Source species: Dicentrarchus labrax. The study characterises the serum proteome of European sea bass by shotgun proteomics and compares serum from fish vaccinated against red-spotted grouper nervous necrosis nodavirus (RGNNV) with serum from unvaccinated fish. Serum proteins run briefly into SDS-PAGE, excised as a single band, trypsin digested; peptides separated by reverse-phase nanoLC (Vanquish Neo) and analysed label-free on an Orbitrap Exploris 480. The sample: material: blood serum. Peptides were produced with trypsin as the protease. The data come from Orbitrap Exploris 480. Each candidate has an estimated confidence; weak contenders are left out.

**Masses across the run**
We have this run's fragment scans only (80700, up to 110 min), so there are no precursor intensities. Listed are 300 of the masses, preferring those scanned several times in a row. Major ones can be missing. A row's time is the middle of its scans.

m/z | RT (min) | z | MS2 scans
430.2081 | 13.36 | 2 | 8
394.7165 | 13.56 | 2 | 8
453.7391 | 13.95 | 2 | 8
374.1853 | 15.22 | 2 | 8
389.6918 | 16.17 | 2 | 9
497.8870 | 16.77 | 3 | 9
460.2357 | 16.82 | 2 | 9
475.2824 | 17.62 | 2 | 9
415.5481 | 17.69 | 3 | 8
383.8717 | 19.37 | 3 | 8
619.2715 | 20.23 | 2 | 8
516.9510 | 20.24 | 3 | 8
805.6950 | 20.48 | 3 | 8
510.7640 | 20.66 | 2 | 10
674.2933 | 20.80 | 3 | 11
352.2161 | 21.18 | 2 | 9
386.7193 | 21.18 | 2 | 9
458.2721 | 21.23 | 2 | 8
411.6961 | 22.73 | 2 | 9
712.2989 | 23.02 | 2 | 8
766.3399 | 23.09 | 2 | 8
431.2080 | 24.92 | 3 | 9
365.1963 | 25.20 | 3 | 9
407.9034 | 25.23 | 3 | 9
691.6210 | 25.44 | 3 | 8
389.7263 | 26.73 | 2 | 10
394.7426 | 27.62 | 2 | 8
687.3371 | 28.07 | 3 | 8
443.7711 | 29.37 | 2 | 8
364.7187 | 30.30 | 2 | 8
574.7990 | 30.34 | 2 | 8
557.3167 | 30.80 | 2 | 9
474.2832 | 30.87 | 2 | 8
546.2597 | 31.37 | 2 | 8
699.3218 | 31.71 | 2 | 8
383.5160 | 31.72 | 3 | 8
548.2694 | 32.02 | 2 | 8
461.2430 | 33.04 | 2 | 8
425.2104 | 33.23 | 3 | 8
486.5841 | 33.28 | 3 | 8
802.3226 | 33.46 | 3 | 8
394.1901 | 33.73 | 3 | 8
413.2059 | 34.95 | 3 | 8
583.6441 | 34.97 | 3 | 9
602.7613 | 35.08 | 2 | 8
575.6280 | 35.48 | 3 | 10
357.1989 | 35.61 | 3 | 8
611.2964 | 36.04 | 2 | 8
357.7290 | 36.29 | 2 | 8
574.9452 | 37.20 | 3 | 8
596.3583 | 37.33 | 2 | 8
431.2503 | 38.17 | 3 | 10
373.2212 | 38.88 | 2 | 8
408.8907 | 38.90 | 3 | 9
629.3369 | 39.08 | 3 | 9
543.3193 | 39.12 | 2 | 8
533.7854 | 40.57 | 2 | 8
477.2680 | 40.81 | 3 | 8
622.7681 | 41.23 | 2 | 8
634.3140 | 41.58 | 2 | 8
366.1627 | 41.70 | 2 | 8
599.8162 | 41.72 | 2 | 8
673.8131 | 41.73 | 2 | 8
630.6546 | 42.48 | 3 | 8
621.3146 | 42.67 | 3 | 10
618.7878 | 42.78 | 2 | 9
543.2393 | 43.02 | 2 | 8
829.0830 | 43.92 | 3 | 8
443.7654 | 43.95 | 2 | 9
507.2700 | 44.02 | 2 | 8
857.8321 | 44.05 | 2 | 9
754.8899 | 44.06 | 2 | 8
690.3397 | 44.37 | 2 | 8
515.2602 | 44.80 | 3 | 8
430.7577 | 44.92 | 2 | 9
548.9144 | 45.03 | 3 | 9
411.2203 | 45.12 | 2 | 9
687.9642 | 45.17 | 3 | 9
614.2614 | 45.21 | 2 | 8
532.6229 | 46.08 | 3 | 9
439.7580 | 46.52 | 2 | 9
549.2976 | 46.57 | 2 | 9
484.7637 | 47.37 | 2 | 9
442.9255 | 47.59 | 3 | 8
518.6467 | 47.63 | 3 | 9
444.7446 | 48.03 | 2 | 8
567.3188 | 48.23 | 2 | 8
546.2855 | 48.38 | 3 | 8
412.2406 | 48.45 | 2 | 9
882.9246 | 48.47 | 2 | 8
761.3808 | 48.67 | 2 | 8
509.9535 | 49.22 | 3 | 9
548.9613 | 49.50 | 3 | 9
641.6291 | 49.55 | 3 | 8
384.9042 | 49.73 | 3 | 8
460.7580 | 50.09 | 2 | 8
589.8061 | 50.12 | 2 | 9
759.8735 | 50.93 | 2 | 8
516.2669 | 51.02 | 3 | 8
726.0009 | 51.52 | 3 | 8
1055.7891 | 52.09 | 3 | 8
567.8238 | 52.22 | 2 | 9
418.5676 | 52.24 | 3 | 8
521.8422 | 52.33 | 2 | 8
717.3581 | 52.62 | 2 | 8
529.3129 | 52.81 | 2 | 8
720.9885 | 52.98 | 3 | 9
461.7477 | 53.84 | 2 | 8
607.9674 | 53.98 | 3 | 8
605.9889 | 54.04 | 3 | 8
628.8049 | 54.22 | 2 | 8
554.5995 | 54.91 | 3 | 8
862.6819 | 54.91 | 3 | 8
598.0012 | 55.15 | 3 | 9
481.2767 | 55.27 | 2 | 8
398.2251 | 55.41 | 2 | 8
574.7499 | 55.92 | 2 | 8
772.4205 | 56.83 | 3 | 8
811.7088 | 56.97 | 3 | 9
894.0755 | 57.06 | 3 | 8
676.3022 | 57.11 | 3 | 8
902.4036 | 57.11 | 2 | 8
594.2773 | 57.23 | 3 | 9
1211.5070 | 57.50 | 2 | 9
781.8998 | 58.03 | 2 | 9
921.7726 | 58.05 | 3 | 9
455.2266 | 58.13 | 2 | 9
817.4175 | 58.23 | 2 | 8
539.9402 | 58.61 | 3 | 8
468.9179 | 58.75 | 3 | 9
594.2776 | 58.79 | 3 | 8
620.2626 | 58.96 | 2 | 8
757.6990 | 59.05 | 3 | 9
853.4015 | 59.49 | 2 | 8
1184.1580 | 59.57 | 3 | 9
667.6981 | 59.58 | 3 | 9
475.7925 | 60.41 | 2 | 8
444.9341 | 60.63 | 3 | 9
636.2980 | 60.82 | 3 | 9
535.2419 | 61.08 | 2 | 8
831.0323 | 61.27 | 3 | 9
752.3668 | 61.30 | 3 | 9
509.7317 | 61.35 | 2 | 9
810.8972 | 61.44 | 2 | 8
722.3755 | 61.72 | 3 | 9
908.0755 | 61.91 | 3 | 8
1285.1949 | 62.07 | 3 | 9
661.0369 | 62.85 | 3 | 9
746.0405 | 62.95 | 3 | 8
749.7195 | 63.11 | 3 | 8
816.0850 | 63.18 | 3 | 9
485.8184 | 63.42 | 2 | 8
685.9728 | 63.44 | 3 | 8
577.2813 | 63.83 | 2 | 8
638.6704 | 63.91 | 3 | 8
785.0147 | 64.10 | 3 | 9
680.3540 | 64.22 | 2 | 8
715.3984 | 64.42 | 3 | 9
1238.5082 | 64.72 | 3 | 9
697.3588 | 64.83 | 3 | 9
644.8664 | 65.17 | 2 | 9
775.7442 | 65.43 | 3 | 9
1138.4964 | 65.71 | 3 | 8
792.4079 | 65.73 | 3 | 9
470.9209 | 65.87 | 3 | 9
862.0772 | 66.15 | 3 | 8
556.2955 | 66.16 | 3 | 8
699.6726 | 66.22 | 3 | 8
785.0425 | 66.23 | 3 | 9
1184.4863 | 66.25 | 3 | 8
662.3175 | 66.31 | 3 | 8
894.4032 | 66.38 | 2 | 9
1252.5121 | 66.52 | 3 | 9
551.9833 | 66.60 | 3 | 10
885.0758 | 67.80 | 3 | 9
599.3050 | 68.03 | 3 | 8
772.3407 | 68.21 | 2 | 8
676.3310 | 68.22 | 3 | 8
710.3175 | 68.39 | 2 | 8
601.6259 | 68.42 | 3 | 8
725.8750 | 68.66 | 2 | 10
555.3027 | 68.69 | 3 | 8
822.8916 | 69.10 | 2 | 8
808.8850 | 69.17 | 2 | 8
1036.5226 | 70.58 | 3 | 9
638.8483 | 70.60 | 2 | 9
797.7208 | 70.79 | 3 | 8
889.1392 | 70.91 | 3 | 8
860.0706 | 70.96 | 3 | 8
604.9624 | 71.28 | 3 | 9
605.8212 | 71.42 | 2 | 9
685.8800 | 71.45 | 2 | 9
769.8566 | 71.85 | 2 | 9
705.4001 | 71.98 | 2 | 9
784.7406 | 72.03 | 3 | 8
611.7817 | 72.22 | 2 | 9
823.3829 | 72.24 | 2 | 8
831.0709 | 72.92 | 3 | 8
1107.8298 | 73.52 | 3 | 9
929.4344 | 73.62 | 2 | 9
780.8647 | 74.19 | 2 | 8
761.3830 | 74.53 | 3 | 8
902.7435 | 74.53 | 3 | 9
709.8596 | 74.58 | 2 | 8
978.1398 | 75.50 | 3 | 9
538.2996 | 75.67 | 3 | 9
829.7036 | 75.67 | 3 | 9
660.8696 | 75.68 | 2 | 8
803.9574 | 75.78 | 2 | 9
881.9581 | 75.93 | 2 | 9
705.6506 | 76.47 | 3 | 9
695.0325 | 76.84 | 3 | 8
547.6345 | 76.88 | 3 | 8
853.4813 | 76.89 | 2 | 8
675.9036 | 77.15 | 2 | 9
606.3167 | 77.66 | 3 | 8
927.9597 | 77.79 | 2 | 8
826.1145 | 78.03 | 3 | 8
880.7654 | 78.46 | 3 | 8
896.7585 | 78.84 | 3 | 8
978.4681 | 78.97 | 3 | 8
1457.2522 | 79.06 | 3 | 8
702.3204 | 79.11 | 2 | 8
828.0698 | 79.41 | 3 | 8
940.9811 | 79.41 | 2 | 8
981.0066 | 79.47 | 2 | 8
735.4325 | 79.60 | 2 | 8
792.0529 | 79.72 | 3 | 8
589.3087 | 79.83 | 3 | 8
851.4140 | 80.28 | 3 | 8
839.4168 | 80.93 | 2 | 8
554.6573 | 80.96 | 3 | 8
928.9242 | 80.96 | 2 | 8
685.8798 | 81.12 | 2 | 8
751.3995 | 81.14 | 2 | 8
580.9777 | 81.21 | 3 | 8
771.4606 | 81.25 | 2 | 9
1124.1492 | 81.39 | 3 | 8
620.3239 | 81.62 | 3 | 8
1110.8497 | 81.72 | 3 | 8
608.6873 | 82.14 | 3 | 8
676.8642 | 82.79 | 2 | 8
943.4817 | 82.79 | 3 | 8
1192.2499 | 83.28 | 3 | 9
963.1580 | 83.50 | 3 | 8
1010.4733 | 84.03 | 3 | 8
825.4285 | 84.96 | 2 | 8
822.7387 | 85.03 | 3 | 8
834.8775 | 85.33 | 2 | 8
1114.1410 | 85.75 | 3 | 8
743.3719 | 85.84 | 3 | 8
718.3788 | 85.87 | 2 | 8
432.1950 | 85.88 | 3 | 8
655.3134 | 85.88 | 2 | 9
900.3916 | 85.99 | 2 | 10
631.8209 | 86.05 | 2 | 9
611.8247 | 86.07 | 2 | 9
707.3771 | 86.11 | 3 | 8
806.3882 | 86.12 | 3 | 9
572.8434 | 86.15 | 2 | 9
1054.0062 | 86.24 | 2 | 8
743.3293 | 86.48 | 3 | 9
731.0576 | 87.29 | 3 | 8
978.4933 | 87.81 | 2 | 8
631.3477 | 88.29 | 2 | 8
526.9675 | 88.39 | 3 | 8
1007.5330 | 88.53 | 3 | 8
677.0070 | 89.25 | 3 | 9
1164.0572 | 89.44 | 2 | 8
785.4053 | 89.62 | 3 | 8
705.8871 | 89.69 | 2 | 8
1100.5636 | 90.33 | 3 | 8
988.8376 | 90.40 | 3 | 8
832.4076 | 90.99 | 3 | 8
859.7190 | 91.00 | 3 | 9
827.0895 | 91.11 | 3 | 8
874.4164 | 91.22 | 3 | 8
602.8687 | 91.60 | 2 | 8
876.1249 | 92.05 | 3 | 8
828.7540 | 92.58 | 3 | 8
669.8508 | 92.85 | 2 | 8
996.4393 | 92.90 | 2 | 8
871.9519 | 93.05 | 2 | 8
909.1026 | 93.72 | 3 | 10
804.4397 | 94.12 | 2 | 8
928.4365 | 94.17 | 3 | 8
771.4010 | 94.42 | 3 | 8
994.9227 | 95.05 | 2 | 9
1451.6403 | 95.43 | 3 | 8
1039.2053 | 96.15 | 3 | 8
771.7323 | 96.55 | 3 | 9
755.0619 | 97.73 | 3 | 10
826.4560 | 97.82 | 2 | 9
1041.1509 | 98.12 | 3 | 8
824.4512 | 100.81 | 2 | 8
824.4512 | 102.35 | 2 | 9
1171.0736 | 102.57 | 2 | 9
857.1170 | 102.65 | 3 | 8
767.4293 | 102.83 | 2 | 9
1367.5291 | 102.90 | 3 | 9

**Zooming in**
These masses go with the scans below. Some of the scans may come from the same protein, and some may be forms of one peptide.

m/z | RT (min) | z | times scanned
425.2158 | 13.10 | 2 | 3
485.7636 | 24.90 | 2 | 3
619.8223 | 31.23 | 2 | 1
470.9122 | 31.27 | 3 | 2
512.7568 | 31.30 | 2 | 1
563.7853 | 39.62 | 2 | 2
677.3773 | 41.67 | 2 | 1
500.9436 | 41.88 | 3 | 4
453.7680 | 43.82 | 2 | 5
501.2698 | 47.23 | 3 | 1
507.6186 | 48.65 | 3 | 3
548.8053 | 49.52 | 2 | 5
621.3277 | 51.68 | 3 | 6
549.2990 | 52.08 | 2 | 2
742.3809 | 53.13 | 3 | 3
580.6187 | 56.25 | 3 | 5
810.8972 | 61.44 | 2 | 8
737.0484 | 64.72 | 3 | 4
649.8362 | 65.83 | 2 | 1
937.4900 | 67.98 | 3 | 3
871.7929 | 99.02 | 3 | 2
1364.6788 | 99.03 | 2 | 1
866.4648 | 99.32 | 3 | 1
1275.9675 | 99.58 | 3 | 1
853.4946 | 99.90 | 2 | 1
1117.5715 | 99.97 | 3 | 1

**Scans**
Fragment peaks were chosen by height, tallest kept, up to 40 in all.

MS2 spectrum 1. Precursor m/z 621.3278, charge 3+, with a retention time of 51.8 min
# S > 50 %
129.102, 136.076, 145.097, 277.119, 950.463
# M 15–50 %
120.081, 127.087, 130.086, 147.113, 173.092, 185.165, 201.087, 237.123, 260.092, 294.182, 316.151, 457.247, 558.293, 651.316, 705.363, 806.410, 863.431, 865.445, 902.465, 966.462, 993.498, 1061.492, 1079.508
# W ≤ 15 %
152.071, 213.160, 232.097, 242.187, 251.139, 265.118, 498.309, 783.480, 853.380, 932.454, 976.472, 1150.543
Putative peptide: LKQQITAESGTFTYFK
Assignment confidence: firm
What each peak is:
* 120.08 = F immonium
* 129.10 = y1-H2O
* 130.09 = y1-NH3
* 136.08 = Y immonium
* 145.10 = internal-TA-CO
* 147.11 = y1
* 173.09 = internal-TA
* 201.09 = internal-AE
* 237.12 = internal-TY-CO
* 242.19 = b2
* 265.12 = internal-TY
* 294.18 = y2
* 457.25 = y3
* 498.31 = b4
* 558.29 = y4
* 705.36 = y5
* 783.48 = b7
* 806.41 = y6
* 863.43 = y7
* 932.45 = y8-H2O
* 950.46 = y8
* 1061.49 = y9-H2O
* 1079.51 = y9
* 1150.54 = y10

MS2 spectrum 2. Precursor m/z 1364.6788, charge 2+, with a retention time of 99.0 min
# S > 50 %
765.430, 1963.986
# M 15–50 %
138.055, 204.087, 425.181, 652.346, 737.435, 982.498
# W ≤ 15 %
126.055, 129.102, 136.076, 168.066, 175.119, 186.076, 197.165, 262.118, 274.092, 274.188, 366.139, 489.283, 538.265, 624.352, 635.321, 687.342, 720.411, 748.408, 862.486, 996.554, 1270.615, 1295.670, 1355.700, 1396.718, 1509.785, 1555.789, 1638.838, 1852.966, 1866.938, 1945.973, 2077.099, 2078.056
Putative peptide: SNMELSLTPSIATLTFSGDTDSSILK
Assignment confidence: tentative
What each peak is:
* 129.10 = y1-H2O
* 1270.62 = y12
* 1355.70 = precursor-H2O++
* 1555.79 = y15
* 1852.97 = y18

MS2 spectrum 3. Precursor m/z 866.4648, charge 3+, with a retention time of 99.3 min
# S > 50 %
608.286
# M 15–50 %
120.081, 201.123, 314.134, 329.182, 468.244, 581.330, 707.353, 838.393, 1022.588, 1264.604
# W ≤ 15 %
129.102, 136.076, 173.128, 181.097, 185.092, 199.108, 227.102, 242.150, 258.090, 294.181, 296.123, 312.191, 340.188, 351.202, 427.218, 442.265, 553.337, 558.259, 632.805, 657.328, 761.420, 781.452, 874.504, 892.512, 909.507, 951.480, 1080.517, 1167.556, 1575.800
Putative peptide: SLQLPEIQLPTIPSEIMVPC(cam)FGK
Assignment confidence: firm
What each peak is:
* 120.08 = F immonium
* 129.10 = y1-H2O
* 173.13 = a2
* 181.10 = internal-PT-H2O
* 185.09 = internal-PS
* 199.11 = internal-PT
* 201.12 = b2
* 227.10 = internal-PE
* 242.15 = internal-LQ
* 258.09 = internal-PC(cam)
* 294.18 = internal-LPT-H2O
* 296.12 = internal-PSE-H2O
* 312.19 = internal-LPT
* 314.13 = internal-PSE
* 329.18 = b3
* 340.19 = internal-LPE
* 351.20 = y3
* 427.22 = internal-IPSE
* 442.27 = b4
* 468.24 = internal-QLPE
* 558.26 = internal-PSEIM
* 581.33 = internal-PEIQL
* 608.29 = y5
* 632.81 = y11++
* 657.33 = internal-PSEIMV
* 707.35 = y6
* 781.45 = b7
* 838.39 = y7
* 909.51 = b8
* 951.48 = y8
* 1022.59 = b9
* 1080.52 = y9
* 1167.56 = y10
* 1264.60 = y11
* 1575.80 = y14

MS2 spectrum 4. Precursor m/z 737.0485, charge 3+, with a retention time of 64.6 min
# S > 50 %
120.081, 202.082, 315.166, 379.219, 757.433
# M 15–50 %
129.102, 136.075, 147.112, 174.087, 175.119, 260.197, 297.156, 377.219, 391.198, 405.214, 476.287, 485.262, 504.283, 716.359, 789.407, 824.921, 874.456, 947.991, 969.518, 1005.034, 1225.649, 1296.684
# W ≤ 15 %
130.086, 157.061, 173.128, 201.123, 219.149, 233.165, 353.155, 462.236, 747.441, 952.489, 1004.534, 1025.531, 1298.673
Putative peptide: NSLFVASGHASLYDMKVELK
Assignment confidence: firm
What each peak is:
* 120.08 = F immonium
* 129.10 = y1-H2O
* 130.09 = y1-NH3
* 136.08 = Y immonium
* 147.11 = y1
* 173.13 = internal-SL-CO
* 174.09 = a2
* 201.12 = internal-SL
* 202.08 = b2
* 260.20 = y2
* 297.16 = b3-H2O
* 315.17 = b3
* 353.16 = internal-ASGH
* 405.21 = internal-FVAS
* 462.24 = b4
* 747.44 = y6
* 789.41 = y14++
* 824.92 = y15++
* 874.46 = y16++
* 947.99 = y17++
* 1004.53 = y18++
* 1005.03 = y18++ M+1
* 1025.53 = y8
* 1225.65 = y10
* 1296.68 = y11

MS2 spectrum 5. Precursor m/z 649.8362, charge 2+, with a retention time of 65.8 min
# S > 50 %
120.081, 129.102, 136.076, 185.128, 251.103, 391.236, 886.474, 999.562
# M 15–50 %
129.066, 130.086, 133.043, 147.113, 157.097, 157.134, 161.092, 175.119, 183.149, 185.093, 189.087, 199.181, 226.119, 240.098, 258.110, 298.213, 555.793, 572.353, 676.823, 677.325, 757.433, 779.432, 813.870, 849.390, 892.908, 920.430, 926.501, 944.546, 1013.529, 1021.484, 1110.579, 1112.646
Putative peptide: TSPSFEILNYK
Assignment confidence: firm
What each peak is:
* 120.08 = F immonium
* 129.10 = y1-H2O
* 130.09 = y1-NH3
* 136.08 = Y immonium
* 147.11 = y1
* 161.09 = a2
* 189.09 = b2
* 555.79 = y9++
* 779.43 = y6
* 926.50 = y7
* 1013.53 = y8
* 1110.58 = y9

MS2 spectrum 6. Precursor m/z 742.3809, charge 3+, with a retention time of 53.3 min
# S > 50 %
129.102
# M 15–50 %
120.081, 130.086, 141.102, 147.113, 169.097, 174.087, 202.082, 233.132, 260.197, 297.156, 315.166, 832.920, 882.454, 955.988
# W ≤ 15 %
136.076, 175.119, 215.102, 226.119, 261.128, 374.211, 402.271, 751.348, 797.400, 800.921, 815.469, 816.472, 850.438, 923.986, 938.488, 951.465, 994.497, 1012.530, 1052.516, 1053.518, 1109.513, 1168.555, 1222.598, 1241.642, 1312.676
Relative to scan 4, this peptide measures about 16.00 Da heavier. The peaks in common include that scan's b2, b3, y1 and y2. Moved by the same mass, divided by the ion's charge: that scan's y10 to 1241.64, y11 to 1312.68, y14++ to 797.40, y15++ to 832.92, y16++ to 882.45.
Putative peptide: NSLFVASGHASLYDM(ox)KVELK
Assignment confidence: good
What each peak is:
* 120.08 = F immonium
* 129.10 = y1-H2O
* 130.09 = y1-NH3
* 136.08 = Y immonium
* 147.11 = y1
* 174.09 = a2
* 202.08 = b2
* 260.20 = y2
* 297.16 = b3-H2O
* 315.17 = b3
* 797.40 = y14++
* 800.92 = y15-CH4SO++
* 832.92 = y15++
* 882.45 = y16++
* 923.99 = y17-CH4SO++
* 955.99 = y17++
* 1012.53 = y18++
* 1053.52 = b11-H2O
* 1241.64 = y10
* 1312.68 = y11

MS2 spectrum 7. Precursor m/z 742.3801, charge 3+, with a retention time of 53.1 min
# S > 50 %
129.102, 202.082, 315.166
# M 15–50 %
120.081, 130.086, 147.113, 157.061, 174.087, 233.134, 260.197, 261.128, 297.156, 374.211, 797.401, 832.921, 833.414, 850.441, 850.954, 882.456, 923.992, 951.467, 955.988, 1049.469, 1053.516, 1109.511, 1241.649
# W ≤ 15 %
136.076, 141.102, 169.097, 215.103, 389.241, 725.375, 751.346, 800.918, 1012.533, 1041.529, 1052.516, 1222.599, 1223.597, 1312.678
The same precursor as scan 6 and at about the same time. Recurring here: scan 6's y2, y10, y11, y14++, y15++, y16++, y17++ and y18++.
Putative peptide: NSLFVASGHASLYDM(ox)KVELK
Assignment confidence: firm
What each peak is:
* 120.08 = F immonium
* 129.10 = y1-H2O
* 130.09 = y1-NH3
* 136.08 = Y immonium
* 147.11 = y1
* 174.09 = a2
* 202.08 = b2
* 260.20 = y2
* 297.16 = b3-H2O
* 315.17 = b3
* 389.24 = y3
* 725.38 = y12++
* 797.40 = y14++
* 800.92 = y15-CH4SO++
* 832.92 = y15++
* 882.46 = y16++
* 923.99 = y17-CH4SO++
* 955.99 = y17++
* 1012.53 = y18++
* 1041.53 = y8
* 1053.52 = b11-H2O
* 1241.65 = y10
* 1312.68 = y11

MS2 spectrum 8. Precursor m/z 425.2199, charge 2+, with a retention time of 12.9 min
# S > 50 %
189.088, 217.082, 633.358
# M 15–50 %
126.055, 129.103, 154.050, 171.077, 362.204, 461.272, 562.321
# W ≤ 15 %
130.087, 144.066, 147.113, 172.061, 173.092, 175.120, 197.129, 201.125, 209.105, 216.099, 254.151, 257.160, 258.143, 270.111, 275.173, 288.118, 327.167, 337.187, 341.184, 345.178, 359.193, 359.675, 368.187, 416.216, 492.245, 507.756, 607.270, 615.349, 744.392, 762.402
Putative peptide: SEATVSQK
Assignment confidence: firm
What each peak is:
* 129.10 = y1-H2O
* 130.09 = y1-NH3
* 147.11 = y1
* 173.09 = internal-AT
* 189.09 = a2
* 201.13 = internal-TV
* 216.10 = internal-SQ
* 217.08 = b2
* 257.16 = y2-H2O
* 258.14 = y2-NH3
* 270.11 = b3-H2O
* 275.17 = y2
* 288.12 = b3
* 345.18 = y3-NH3
* 359.19 = internal-ATVS
* 362.20 = y3
* 416.22 = precursor-H2O++
* 461.27 = y4
* 562.32 = y5
* 615.35 = y6-H2O
* 633.36 = y6
* 744.39 = y7-H2O
* 762.40 = y7

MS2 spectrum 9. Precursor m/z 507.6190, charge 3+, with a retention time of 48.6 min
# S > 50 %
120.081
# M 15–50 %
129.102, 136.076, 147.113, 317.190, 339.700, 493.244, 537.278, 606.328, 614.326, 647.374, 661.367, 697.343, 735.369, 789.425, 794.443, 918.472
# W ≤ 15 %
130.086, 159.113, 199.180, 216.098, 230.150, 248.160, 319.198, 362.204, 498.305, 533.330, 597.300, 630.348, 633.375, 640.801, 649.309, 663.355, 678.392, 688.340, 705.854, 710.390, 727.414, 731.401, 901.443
Putative peptide: GNTKVNIFNTLTAK
Assignment confidence: good
What each peak is:
* 120.08 = F immonium
* 129.10 = y1-H2O
* 130.09 = y1-NH3
* 147.11 = y1
* 319.20 = y3
* 533.33 = y5
* 597.30 = b6-NH3
* 614.33 = b6
* 630.35 = y6-NH3
* 647.37 = y6
* 710.39 = b7-NH3
* 727.41 = b7
* 794.44 = y7

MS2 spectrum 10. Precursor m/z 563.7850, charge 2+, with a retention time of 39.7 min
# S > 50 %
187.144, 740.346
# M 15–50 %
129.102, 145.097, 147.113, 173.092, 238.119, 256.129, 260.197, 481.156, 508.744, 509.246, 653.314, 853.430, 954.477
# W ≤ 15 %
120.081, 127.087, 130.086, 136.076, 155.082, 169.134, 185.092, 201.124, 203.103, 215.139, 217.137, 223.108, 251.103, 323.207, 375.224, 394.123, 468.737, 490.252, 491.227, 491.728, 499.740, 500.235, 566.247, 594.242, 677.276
Putative peptide: ATTISYDDIK
Assignment confidence: firm
What each peak is:
* 129.10 = y1-H2O
* 130.09 = y1-NH3
* 136.08 = Y immonium
* 145.10 = a2
* 147.11 = y1
* 155.08 = b2-H2O
* 173.09 = b2
* 185.09 = internal-TT-H2O
* 187.14 = internal-TI-CO
* 201.12 = internal-IS
* 203.10 = internal-TT
* 215.14 = internal-TI
* 223.11 = internal-SY-CO
* 251.10 = internal-SY
* 256.13 = b3-H2O
* 260.20 = y2
* 375.22 = y3
* 394.12 = internal-YDD
* 468.74 = y8-H2O++
* 481.16 = internal-SYDD
* 490.25 = y4
* 653.31 = y5
* 740.35 = y6
* 853.43 = y7
* 954.48 = y8

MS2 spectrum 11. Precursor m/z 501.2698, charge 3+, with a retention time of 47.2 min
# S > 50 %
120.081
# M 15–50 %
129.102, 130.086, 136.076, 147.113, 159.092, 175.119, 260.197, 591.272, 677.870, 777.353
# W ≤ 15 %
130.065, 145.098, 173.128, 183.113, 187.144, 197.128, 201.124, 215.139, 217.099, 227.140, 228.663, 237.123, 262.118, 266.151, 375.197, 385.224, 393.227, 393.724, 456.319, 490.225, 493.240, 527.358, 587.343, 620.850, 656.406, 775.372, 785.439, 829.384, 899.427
Putative peptide: FNIRN(deam)EAEAPVIK
Assignment confidence: good
What each peak is:
* 120.08 = F immonium
* 129.10 = y1-H2O
* 130.09 = y1-NH3
* 147.11 = y1
* 197.13 = internal-PV
* 228.66 = y4++
* 260.20 = y2
* 262.12 = b2
* 456.32 = y4
* 527.36 = y5
* 620.85 = y11++
* 656.41 = y6
* 677.87 = y12++
* 775.37 = b6
* 829.38 = b7-NH3

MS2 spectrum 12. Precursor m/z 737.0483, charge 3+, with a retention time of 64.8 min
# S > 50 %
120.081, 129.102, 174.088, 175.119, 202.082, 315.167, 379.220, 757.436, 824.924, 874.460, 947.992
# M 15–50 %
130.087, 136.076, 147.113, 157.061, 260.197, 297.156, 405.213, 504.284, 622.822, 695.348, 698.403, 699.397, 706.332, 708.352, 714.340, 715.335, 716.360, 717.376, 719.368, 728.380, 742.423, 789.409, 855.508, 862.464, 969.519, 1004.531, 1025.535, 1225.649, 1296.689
Same precursor as scan 4 and at about the same time. Recurring here: scan 4's y8, y10, y11, y14++, y15++, y16++, y17++ and y18++.
Putative peptide: NSLFVASGHASLYDMKVELK
Assignment confidence: firm
What each peak is:
* 120.08 = F immonium
* 129.10 = y1-H2O
* 130.09 = y1-NH3
* 136.08 = Y immonium
* 147.11 = y1
* 174.09 = a2
* 202.08 = b2
* 260.20 = y2
* 297.16 = b3-H2O
* 315.17 = b3
* 405.21 = internal-FVAS
* 717.38 = y12++
* 719.37 = b7
* 789.41 = y14++
* 824.92 = y15++
* 862.46 = y7
* 874.46 = y16++
* 947.99 = y17++
* 1004.53 = y18++
* 1025.54 = y8
* 1225.65 = y10
* 1296.69 = y11

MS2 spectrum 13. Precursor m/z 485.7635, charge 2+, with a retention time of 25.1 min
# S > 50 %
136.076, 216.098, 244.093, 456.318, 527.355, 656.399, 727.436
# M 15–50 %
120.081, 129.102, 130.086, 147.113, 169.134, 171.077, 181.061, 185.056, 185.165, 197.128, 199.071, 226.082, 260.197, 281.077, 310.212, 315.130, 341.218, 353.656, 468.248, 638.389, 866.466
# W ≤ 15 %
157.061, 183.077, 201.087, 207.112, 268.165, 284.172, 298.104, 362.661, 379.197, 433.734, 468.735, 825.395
Relative to scan 11, this peptide measures about 531.28 Da lighter. Recurring here: scan 11's y1, y2, y4, y5 and y6. Shifted by that mass: scan 11's b6 to 244.09 (b2 here).
Putative peptide: NEAEAPVIK
Assignment confidence: firm
What each peak is:
* 129.10 = y1-H2O
* 130.09 = y1-NH3
* 147.11 = y1
* 169.13 = internal-PV-CO
* 183.08 = internal-EA-H2O
* 197.13 = internal-PV
* 201.09 = internal-EA
* 216.10 = a2
* 226.08 = b2-H2O
* 244.09 = b2
* 260.20 = y2
* 268.17 = internal-APV
* 298.10 = b3-NH3
* 310.21 = internal-PVI
* 315.13 = b3
* 456.32 = y4
* 527.36 = y5
* 638.39 = y6-H2O
* 656.40 = y6
* 727.44 = y7

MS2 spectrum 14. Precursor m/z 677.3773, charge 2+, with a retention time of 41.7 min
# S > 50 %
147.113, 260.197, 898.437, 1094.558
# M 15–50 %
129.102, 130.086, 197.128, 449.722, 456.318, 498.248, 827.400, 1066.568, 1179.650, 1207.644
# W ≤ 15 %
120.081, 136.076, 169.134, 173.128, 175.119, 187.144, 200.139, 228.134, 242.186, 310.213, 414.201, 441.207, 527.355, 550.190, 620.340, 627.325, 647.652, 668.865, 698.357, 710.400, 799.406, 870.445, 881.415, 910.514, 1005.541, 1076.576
Against scan 13, this peptide measures about 383.23 Da heavier. Shared peaks include scan 13's y1, y2, y4 and y5. Moved by the same mass: scan 13's b2 to 627.33 (b5 here), b3 to 698.36 (b6 here).
Putative peptide: NIRNEAEAPVIK
Assignment confidence: firm
What each peak is:
* 129.10 = y1-H2O
* 130.09 = y1-NH3
* 147.11 = y1
* 169.13 = internal-PV-CO
* 197.13 = internal-PV
* 200.14 = a2
* 228.13 = b2
* 242.19 = y2-H2O
* 260.20 = y2
* 310.21 = internal-PVI
* 414.20 = b7++
* 441.21 = b8-NH3++
* 449.72 = b8++
* 456.32 = y4
* 498.25 = b9++
* 527.36 = y5
* 627.33 = b5
* 668.87 = precursor-NH3++
* 698.36 = b6
* 799.41 = a7
* 827.40 = b7
* 870.45 = a8
* 881.42 = b8-NH3
* 898.44 = b8
* 1066.57 = a10
* 1094.56 = b10
* 1179.65 = a11
* 1207.64 = b11

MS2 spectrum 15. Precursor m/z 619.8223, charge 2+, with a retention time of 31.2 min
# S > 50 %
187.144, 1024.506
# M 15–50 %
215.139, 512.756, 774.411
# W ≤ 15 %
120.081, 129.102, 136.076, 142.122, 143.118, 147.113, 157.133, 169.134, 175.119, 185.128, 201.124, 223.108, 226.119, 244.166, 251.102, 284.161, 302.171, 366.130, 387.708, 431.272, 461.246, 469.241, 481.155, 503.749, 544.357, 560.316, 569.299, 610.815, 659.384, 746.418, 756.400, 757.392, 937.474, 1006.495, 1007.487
Putative peptide: TISYDDIKQR
Assignment confidence: firm
What each peak is:
* 136.08 = Y immonium
* 175.12 = y1
* 187.14 = a2
* 201.12 = internal-IS
* 215.14 = b2
* 223.11 = internal-SY-CO
* 251.10 = internal-SY
* 284.16 = b3-H2O
* 302.17 = b3
* 366.13 = internal-SYD
* 387.71 = y6++
* 431.27 = y3
* 469.24 = y7++
* 481.16 = internal-SYDD
* 503.75 = y8-H2O++
* 512.76 = y8++
* 544.36 = y4
* 569.30 = y9++
* 610.82 = precursor-H2O++
* 659.38 = y5
* 756.40 = y6-H2O
* 774.41 = y6
* 937.47 = y7
* 1006.50 = y8-H2O
* 1007.49 = y8-NH3
* 1024.51 = y8

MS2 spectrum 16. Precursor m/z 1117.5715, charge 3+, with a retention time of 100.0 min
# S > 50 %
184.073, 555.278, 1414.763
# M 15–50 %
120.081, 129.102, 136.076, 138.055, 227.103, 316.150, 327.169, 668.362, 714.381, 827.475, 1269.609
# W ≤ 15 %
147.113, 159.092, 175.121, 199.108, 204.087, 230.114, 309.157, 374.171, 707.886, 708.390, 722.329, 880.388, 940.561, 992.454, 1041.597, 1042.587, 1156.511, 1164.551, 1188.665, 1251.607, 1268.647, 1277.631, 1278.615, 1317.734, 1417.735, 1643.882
Putative peptide: FSMDTLGQFEIPTQLDIPEFTILGFYTVK
Assignment confidence: good
What each peak is:
* 120.08 = F immonium
* 129.10 = y1-H2O
* 136.08 = Y immonium
* 147.11 = y1
* 309.16 = internal-PTQ-H2O
* 327.17 = internal-PTQ
* 374.17 = internal-PEF
* 555.28 = internal-PTQLD
* 668.36 = internal-PTQLDI
* 707.89 = y12++
* 708.39 = y12++ M+1
* 714.38 = y6
* 827.48 = y7
* 880.39 = b8
* 940.56 = y8
* 1041.60 = y9
* 1156.51 = b10
* 1188.67 = y10
* 1317.73 = y11
* 1414.76 = y12

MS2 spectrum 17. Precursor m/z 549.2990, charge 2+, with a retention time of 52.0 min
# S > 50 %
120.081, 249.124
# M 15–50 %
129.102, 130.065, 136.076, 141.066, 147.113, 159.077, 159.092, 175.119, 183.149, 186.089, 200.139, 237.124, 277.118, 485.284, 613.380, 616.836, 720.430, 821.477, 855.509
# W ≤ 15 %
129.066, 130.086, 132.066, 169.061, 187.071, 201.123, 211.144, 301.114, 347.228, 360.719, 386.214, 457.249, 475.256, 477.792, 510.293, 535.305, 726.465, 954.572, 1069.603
Putative peptide: FQ(deam)TPIYTVK
Assignment confidence: firm
What each peak is:
* 120.08 = F immonium
* 129.10 = y1-H2O
* 130.09 = y1-NH3
* 136.08 = Y immonium
* 147.11 = y1
* 183.15 = internal-PI-CO
* 201.12 = internal-TV
* 211.14 = internal-PI
* 249.12 = a2
* 277.12 = b2
* 347.23 = y3
* 360.72 = y6++
* 475.26 = internal-TPIY
* 510.29 = y4
* 720.43 = y6
* 821.48 = y7

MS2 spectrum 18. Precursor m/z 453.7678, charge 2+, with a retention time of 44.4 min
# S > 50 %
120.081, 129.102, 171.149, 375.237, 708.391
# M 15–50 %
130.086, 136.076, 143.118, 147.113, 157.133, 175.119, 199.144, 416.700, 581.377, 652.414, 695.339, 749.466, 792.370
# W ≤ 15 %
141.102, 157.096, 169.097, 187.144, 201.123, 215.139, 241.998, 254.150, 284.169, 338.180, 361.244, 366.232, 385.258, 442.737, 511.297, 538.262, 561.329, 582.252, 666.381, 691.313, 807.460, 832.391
Putative peptide: VVFAETLK
Assignment confidence: firm
What each peak is:
* 120.08 = F immonium
* 129.10 = y1-H2O
* 130.09 = y1-NH3
* 147.11 = y1
* 171.15 = a2
* 199.14 = b2
* 361.24 = y3
* 561.33 = y5
* 708.39 = y6
* 807.46 = y7

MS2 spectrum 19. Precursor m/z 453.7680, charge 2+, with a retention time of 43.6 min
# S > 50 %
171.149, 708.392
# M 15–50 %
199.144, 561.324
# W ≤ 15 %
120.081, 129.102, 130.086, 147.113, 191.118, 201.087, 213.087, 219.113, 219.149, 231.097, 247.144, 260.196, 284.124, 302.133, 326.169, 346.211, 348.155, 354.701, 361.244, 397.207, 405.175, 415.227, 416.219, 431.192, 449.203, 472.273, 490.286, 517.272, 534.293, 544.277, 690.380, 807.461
The same precursor as scan 18. Shared peaks include that scan's b2, y1, y3, y5, y6 and y7.
Putative peptide: VVFAETLK
Assignment confidence: firm
What each peak is:
* 120.08 = F immonium
* 129.10 = y1-H2O
* 130.09 = y1-NH3
* 147.11 = y1
* 171.15 = a2
* 191.12 = internal-FA-CO
* 199.14 = b2
* 201.09 = internal-AE
* 213.09 = internal-ET-H2O
* 219.11 = internal-FA
* 219.15 = internal-VF-CO
* 231.10 = internal-ET
* 247.14 = internal-VF
* 260.20 = y2
* 284.12 = internal-AET-H2O
* 302.13 = internal-AET
* 346.21 = b3
* 348.16 = internal-FAE
* 354.70 = y6++
* 361.24 = y3
* 449.20 = internal-FAET
* 472.27 = y4-H2O
* 490.29 = y4
* 561.32 = y5
* 690.38 = y6-H2O
* 708.39 = y6
* 807.46 = y7

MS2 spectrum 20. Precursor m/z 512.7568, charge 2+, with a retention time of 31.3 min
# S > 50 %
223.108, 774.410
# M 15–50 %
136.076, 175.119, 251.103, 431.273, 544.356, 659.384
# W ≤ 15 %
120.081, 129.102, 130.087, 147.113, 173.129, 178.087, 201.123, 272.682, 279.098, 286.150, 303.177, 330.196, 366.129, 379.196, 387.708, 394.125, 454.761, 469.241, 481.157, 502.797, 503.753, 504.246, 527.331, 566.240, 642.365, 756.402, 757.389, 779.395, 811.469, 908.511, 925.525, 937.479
Relative to scan 15, this peptide measures about 214.13 Da lighter. The peaks in common include that scan's y1, y3, y4, y5, y6, y6++, y7 and y7++.
Putative peptide: SYDDIKQR
Assignment confidence: firm
What each peak is:
* 136.08 = Y immonium
* 175.12 = y1
* 223.11 = a2
* 251.10 = b2
* 272.68 = y4++
* 279.10 = internal-YD
* 286.15 = y2-NH3
* 303.18 = y2
* 330.20 = y5++
* 366.13 = b3
* 379.20 = y6-NH3++
* 387.71 = y6++
* 394.13 = internal-YDD
* 431.27 = y3
* 469.24 = y7++
* 481.16 = b4
* 503.75 = precursor-H2O++
* 504.25 = precursor-NH3++
* 527.33 = y4-NH3
* 544.36 = y4
* 659.38 = y5
* 756.40 = y6-H2O
* 757.39 = y6-NH3
* 774.41 = y6
* 937.48 = y7

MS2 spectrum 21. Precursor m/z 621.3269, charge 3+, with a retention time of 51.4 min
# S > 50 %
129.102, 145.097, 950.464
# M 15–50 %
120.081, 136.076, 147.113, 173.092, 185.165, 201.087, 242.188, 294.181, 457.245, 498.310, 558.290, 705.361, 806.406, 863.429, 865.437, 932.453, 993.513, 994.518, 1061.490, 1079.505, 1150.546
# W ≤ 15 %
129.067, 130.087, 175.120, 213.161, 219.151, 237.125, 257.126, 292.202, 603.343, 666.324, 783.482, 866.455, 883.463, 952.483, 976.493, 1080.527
Same precursor as scan 1 and at about the same time. Recurring here: scan 1's y3, y4, y5, y6, y7, y8, y9 and y10.
Putative peptide: LKQQITAESGTFTYFK
Assignment confidence: firm
What each peak is:
* 120.08 = F immonium
* 129.10 = y1-H2O
* 130.09 = y1-NH3
* 136.08 = Y immonium
* 145.10 = internal-TA-CO
* 147.11 = y1
* 173.09 = internal-TA
* 201.09 = internal-AE
* 242.19 = b2
* 257.13 = internal-QQ
* 294.18 = y2
* 457.25 = y3
* 498.31 = b4
* 558.29 = y4
* 705.36 = y5
* 783.48 = b7
* 806.41 = y6
* 863.43 = y7
* 932.45 = y8-H2O
* 950.46 = y8
* 1061.49 = y9-H2O
* 1079.51 = y9
* 1150.55 = y10

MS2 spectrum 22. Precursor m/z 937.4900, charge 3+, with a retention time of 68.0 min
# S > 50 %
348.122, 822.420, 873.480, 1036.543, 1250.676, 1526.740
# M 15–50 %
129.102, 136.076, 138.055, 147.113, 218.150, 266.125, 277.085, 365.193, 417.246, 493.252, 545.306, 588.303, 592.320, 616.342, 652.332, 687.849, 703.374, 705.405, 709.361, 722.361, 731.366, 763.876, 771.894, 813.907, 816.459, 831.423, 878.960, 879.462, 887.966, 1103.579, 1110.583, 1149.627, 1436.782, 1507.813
Putative peptide: LNHQVLGFEHQASVTLYGLSAQAQAK
Assignment confidence: firm
What each peak is:
* 129.10 = y1-H2O
* 136.08 = Y immonium
* 147.11 = y1
* 218.15 = y2
* 266.13 = internal-HQ
* 365.19 = b3
* 417.25 = y4
* 493.25 = b4
* 545.31 = y5
* 588.30 = b10++
* 592.32 = b5
* 616.34 = y6
* 652.33 = b11++
* 687.85 = b12++
* 703.37 = y7
* 705.41 = b6
* 722.36 = b13-H2O++
* 731.37 = b13++
* 771.89 = b14-H2O++
* 816.46 = y8
* 822.42 = b15-H2O++
* 831.42 = b15++
* 873.48 = y9
* 878.96 = b16-H2O++
* 879.46 = b16-H2O++ M+1
* 887.97 = b16++
* 1036.54 = y10
* 1149.63 = y11
* 1250.68 = y12
* 1436.78 = y14
* 1507.81 = y15

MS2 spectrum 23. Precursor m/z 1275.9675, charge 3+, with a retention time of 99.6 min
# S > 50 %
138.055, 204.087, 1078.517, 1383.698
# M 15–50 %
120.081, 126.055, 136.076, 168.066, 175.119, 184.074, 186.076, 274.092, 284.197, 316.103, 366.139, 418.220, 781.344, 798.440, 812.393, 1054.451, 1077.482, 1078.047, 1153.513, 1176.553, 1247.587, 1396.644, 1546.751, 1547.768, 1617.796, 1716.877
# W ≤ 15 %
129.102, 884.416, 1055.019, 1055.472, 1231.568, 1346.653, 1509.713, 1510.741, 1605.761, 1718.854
Putative peptide: ANHDTELSGEVSGVLSNGINIVAYPVEFVFEFQNK selected as M+2
Assignment confidence: good
What each peak is:
* 120.08 = F immonium
* 129.10 = y1-H2O
* 136.08 = Y immonium
* 284.20 = internal-IVA
* 781.34 = b7
* 812.39 = y6
* 884.42 = b18++
* 1054.45 = b10
* 1153.51 = b11
* 1383.70 = y11
* 1396.64 = b14
* 1509.71 = b15
* 1546.75 = y12
* 1617.80 = y13
* 1716.88 = y14

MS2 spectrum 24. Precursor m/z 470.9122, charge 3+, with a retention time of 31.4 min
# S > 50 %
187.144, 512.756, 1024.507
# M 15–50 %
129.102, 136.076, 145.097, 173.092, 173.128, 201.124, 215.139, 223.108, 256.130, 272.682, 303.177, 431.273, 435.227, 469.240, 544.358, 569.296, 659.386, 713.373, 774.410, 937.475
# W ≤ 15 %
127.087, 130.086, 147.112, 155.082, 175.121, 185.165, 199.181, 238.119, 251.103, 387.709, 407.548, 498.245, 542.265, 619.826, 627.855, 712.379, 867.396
Relative to scan 15, the neutral mass is about 172.08 Da heavier. The peaks in common include that scan's y5, y6, y6++, y7, y7++, y8, y8++ and y9++.
Putative peptide: ATTISYDDIKQR
Assignment confidence: firm
What each peak is:
* 136.08 = Y immonium
* 145.10 = a2
* 155.08 = b2-H2O
* 173.09 = b2
* 173.13 = internal-IS-CO
* 175.12 = y1
* 187.14 = internal-TI-CO
* 201.12 = internal-IS
* 215.14 = internal-TI
* 223.11 = internal-SY-CO
* 251.10 = internal-SY
* 256.13 = b3-H2O
* 272.68 = y4++
* 303.18 = y2
* 387.71 = y6++
* 431.27 = y3
* 469.24 = y7++
* 512.76 = y8++
* 544.36 = y4
* 569.30 = y9++
* 619.83 = y10++
* 659.39 = y5
* 774.41 = y6
* 937.48 = y7
* 1024.51 = y8

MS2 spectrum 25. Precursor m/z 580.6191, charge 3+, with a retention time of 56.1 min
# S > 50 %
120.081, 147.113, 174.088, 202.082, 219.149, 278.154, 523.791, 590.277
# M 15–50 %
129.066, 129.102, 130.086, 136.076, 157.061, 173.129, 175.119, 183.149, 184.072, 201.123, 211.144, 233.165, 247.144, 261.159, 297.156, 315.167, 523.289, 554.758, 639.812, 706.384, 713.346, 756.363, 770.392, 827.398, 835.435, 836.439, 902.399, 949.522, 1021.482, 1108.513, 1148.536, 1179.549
Against scan 12, this peptide measures about 469.29 Da lighter. Recurring here: that scan's b2, b3 and y1. Moved by the same mass, divided by the ion's charge: that scan's y10 to 756.36 (y6 here), y11 to 827.40 (y7 here), y14++ to 554.76 (y10++ here), y15++ to 590.28 (y11++ here), y16++ to 639.81 (y12++ here).
Putative peptide: NSLFVASGHASLYDMK
Assignment confidence: firm
What each peak is:
* 120.08 = F immonium
* 129.10 = y1-H2O
* 130.09 = y1-NH3
* 136.08 = Y immonium
* 147.11 = y1
* 173.13 = internal-SL-CO
* 174.09 = a2
* 184.07 = b2-H2O
* 201.12 = internal-SL
* 202.08 = b2
* 219.15 = internal-FV-CO
* 233.17 = internal-LF-CO
* 247.14 = internal-FV
* 261.16 = internal-LF
* 278.15 = y2
* 297.16 = b3-H2O
* 315.17 = b3
* 554.76 = y10++
* 590.28 = y11++
* 639.81 = y12++
* 713.35 = y13++
* 756.36 = y6
* 827.40 = y7
* 1021.48 = y9
* 1108.51 = y10
* 1179.55 = y11

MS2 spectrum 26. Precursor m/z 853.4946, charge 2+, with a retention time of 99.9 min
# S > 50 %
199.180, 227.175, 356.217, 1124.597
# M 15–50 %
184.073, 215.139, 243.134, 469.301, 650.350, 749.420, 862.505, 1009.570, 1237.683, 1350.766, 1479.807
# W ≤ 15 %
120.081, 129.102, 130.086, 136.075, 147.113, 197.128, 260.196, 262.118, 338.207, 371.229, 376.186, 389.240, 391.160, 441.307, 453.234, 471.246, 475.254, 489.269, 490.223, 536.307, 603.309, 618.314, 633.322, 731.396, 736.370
Putative peptide: IIELIDFIVNFEIK
Assignment confidence: firm
What each peak is:
* 120.08 = F immonium
* 129.10 = y1-H2O
* 130.09 = y1-NH3
* 147.11 = y1
* 199.18 = a2
* 215.14 = internal-IE-CO
* 227.18 = b2
* 243.13 = internal-IE
* 260.20 = y2
* 262.12 = internal-NF
* 338.21 = b3-H2O
* 356.22 = b3
* 371.23 = y3-H2O
* 376.19 = internal-IDF
* 389.24 = y3
* 391.16 = internal-NFE
* 441.31 = a4
* 469.30 = b4
* 471.25 = internal-ELID
* 475.25 = internal-DFIV
* 489.27 = internal-LIDF
* 536.31 = y4
* 633.32 = y5-NH3
* 650.35 = y5
* 749.42 = y6
* 862.51 = y7
* 1009.57 = y8
* 1124.60 = y9
* 1237.68 = y10
* 1350.77 = y11
* 1479.81 = y12

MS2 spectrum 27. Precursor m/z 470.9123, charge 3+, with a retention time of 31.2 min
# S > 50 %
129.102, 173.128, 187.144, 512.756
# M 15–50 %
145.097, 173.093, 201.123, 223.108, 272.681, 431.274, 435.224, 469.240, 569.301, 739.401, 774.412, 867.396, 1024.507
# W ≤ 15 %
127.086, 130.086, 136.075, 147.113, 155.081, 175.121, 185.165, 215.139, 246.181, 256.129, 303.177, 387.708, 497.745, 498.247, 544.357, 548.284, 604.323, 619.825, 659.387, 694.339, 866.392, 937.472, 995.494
Same precursor as scan 24 and at about the same time. Shared peaks include that scan's y6, y6++, y7, y7++, y8, y8++, y9++ and y10++.
Putative peptide: ATTISYDDIKQR
Assignment confidence: firm
What each peak is:
* 136.08 = Y immonium
* 145.10 = a2
* 155.08 = b2-H2O
* 173.09 = b2
* 173.13 = internal-IS-CO
* 175.12 = y1
* 187.14 = internal-TI-CO
* 201.12 = internal-IS
* 215.14 = internal-TI
* 256.13 = b3-H2O
* 272.68 = y4++
* 303.18 = y2
* 387.71 = y6++
* 431.27 = y3
* 469.24 = y7++
* 512.76 = y8++
* 544.36 = y4
* 569.30 = y9++
* 619.83 = y10++
* 659.39 = y5
* 774.41 = y6
* 937.47 = y7
* 1024.51 = y8

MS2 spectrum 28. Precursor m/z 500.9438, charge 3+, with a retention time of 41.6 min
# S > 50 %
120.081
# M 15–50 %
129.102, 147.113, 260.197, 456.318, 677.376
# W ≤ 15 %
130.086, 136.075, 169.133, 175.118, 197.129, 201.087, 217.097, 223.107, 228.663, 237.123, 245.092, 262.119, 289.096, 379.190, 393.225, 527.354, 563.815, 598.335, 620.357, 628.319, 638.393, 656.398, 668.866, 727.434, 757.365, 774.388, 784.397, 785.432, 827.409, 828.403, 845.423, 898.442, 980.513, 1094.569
Against scan 11, the neutral mass is about 0.98 Da lighter. The peaks in common include scan 11's b2, y1, y2, y4, y4++, y5 and y6. Moved by the same mass, divided by the ion's charge: that scan's b6 to 774.39, y11++ to 620.36, y12++ to 677.38.
Putative peptide: FNIRNEAEAPVIK
Assignment confidence: firm
What each peak is:
* 120.08 = F immonium
* 129.10 = y1-H2O
* 130.09 = y1-NH3
* 147.11 = y1
* 169.13 = internal-PV-CO
* 197.13 = internal-PV
* 201.09 = internal-EA
* 228.66 = y4++
* 245.09 = b2-NH3
* 260.20 = y2
* 262.12 = b2
* 456.32 = y4
* 527.35 = y5
* 563.82 = y10++
* 620.36 = y11++
* 628.32 = b5-NH3
* 638.39 = y6-H2O
* 656.40 = y6
* 677.38 = y12++
* 727.43 = y7
* 757.37 = b6-NH3
* 774.39 = b6
* 827.41 = b7-H2O
* 828.40 = b7-NH3
* 845.42 = b7

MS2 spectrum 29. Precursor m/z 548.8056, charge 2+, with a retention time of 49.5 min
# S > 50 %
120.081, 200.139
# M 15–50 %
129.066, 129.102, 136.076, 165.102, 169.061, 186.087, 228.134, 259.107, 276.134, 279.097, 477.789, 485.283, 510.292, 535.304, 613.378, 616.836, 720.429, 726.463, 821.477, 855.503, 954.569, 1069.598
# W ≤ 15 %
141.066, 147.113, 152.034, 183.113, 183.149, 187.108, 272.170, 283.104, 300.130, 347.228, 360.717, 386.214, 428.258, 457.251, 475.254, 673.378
Compared with scan 17, the neutral mass is about 0.99 Da lighter. Recurring here: that scan's y1, y3, y4, y6, y6++ and y7. Moved by the same mass: that scan's b2 to 276.13.
Putative peptide: FQTPIYTVK
Assignment confidence: firm
What each peak is:
* 120.08 = F immonium
* 129.10 = y1-H2O
* 136.08 = Y immonium
* 147.11 = y1
* 259.11 = b2-NH3
* 276.13 = b2
* 347.23 = y3
* 360.72 = y6++
* 475.25 = internal-TPIY
* 510.29 = y4
* 720.43 = y6
* 821.48 = y7
Another precursor seems to contribute: GQNIYDVELKVNPR, 3+, precursor 548.96. Ions: b2 186.09, y2 272.17, b3 300.13, y3 386.21, y4 485.28, y5 613.38, y6 726.46, y7 855.50, y8 954.57, y9 1069.60

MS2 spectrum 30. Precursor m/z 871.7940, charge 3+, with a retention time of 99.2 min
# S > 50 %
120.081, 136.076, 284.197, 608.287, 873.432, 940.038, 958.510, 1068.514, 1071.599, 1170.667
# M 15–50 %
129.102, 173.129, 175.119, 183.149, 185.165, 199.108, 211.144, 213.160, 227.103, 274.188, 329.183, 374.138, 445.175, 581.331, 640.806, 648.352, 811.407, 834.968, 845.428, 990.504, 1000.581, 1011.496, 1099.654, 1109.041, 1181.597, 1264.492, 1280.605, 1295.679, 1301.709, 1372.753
Against scan 3, this peptide measures about 15.99 Da heavier. Recurring here: scan 3's b3 and y5. Shifted by that mass, divided by the ion's charge: scan 3's y11 to 1280.61, y11++ to 640.81.
Putative peptide: SLQLPEIQLPTIPSEIM(ox)VPC(cam)FGK
Assignment confidence: tentative
What each peak is:
* 120.08 = F immonium
* 129.10 = y1-H2O
* 173.13 = a2
* 329.18 = b3
* 608.29 = y5
* 640.81 = y11++
* 1280.61 = y11

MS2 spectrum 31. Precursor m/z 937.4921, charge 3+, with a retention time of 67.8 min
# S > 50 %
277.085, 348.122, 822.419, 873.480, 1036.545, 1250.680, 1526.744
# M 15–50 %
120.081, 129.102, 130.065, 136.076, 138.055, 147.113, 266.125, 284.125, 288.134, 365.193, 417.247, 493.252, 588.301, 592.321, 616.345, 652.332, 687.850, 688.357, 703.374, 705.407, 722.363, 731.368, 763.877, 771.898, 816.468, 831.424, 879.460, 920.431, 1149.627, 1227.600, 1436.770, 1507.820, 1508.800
The same precursor as scan 22 and at about the same time. Shared peaks include that scan's y7, y8, y9, y10, y11, y12, y14 and y15.
Putative peptide: LNHQVLGFEHQASVTLYGLSAQAQAK
Assignment confidence: firm
What each peak is:
* 120.08 = F immonium
* 129.10 = y1-H2O
* 136.08 = Y immonium
* 147.11 = y1
* 266.13 = internal-HQ
* 365.19 = b3
* 417.25 = y4
* 493.25 = b4
* 588.30 = b10++
* 592.32 = b5
* 616.35 = y6
* 652.33 = b11++
* 687.85 = b12++
* 688.36 = b12++ M+1
* 703.37 = y7
* 705.41 = b6
* 722.36 = b13-H2O++
* 731.37 = b13++
* 771.90 = b14-H2O++
* 816.47 = y8
* 822.42 = b15-H2O++
* 831.42 = b15++
* 873.48 = y9
* 879.46 = b16-NH3++
* 1036.55 = y10
* 1149.63 = y11
* 1250.68 = y12
* 1436.77 = y14
* 1507.82 = y15

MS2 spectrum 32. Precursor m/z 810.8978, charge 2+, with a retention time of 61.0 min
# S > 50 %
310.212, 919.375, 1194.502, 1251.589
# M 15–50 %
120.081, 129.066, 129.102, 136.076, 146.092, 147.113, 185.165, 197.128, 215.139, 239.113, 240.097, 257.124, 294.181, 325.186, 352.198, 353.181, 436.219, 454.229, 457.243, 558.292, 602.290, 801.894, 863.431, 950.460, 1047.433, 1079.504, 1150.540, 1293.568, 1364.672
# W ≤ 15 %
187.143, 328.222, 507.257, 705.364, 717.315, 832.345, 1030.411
Compared with scan 21, this peptide measures about 241.18 Da lighter. Recurring here: scan 21's y2, y3, y4, y5, y7, y8, y9 and y10. Shifted by that mass: scan 21's b4 to 257.12 (b2 here).
Putative peptide: QQITAESGTFTYFK
Assignment confidence: firm
What each peak is:
* 120.08 = F immonium
* 129.10 = y1-H2O
* 136.08 = Y immonium
* 147.11 = y1
* 239.11 = b2-H2O
* 240.10 = b2-NH3
* 257.12 = b2
* 294.18 = y2
* 352.20 = b3-H2O
* 353.18 = b3-NH3
* 454.23 = b4-NH3
* 457.24 = y3
* 558.29 = y4
* 705.36 = y5
* 801.89 = precursor-H2O++
* 863.43 = y7
* 950.46 = y8
* 1079.50 = y9
* 1150.54 = y10
* 1251.59 = y11
* 1364.67 = y12
Another precursor seems to contribute: LTLVFQSDDSNPER, 2+, precursor 810.89. Ions: b2 215.14, b3 328.22, y5 602.29, y6 717.32, y7 832.35, y8 919.38, y9 1047.43, y10 1194.50, y11 1293.57

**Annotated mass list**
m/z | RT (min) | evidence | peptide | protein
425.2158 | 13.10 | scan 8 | SEATVSQK | apobb.1
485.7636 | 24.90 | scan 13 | NEAEAPVIK | apobb.1
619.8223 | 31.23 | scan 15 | TISYDDIKQR | apobb.1
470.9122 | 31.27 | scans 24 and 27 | ATTISYDDIKQR | apobb.1
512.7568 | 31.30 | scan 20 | SYDDIKQR | apobb.1
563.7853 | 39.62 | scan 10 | ATTISYDDIK | apobb.1
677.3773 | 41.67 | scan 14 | NIRNEAEAPVIK | apobb.1
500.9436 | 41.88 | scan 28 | FNIRNEAEAPVIK | apobb.1
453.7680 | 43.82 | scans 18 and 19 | VVFAETLK | apobb.1
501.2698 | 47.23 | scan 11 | FNIRN(deam)EAEAPVIK | apobb.1
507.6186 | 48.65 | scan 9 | GNTKVNIFNTLTAK | apobb.1
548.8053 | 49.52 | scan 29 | FQTPIYTVK | apobb.1
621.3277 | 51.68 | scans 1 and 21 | LKQQITAESGTFTYFK | apobb.1
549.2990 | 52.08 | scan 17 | FQ(deam)TPIYTVK | apobb.1
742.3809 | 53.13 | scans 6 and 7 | NSLFVASGHASLYDM(ox)KVELK | apobb.1
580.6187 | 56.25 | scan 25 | NSLFVASGHASLYDMK | apobb.1
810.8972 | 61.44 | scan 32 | QQITAESGTFTYFK | apobb.1
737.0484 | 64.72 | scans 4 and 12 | NSLFVASGHASLYDMKVELK | apobb.1
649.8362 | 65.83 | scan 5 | TSPSFEILNYK | apobb.1
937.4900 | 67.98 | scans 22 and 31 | LNHQVLGFEHQASVTLYGLSAQAQAK | apobb.1
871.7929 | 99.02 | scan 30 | SLQLPEIQLPTIPSEIM(ox)VPC(cam)FGK (uncertain) | apobb.1, if the peptide is right
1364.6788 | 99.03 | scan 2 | SNMELSLTPSIATLTFSGDTDSSILK (uncertain) | apobb.1, if the peptide is right
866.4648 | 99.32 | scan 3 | SLQLPEIQLPTIPSEIMVPC(cam)FGK | apobb.1
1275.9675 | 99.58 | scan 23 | ANHDTELSGEVSGVLSNGINIVAYPVEFVFEFQNK selected as M+2 | apobb.1
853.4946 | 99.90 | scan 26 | IIELIDFIVNFEIK | apobb.1
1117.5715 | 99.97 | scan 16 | FSMDTLGQFEIPTQLDIPEFTILGFYTVK | apobb.1

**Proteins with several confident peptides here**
- Scans 1, 3, 4, 5, 6, 7, 8, 9, 10, 11, 12, 13, 14, 15, 16, 17, 18, 19, 20, 21, 22, 23, 24, 25, 26, 27, 28, 29, 31 and 32: 21 peptides of Vitellogenin domain-containing protein (apobb.1, A0A8C4GX89). These scans cover residues 2458-2512, 2560-2582, 2589-2597, 2623-2633, 2648-2681, 2728-2735 and 2792-2889 of its 3807 residues. Scans 2 and 30 may belong here too.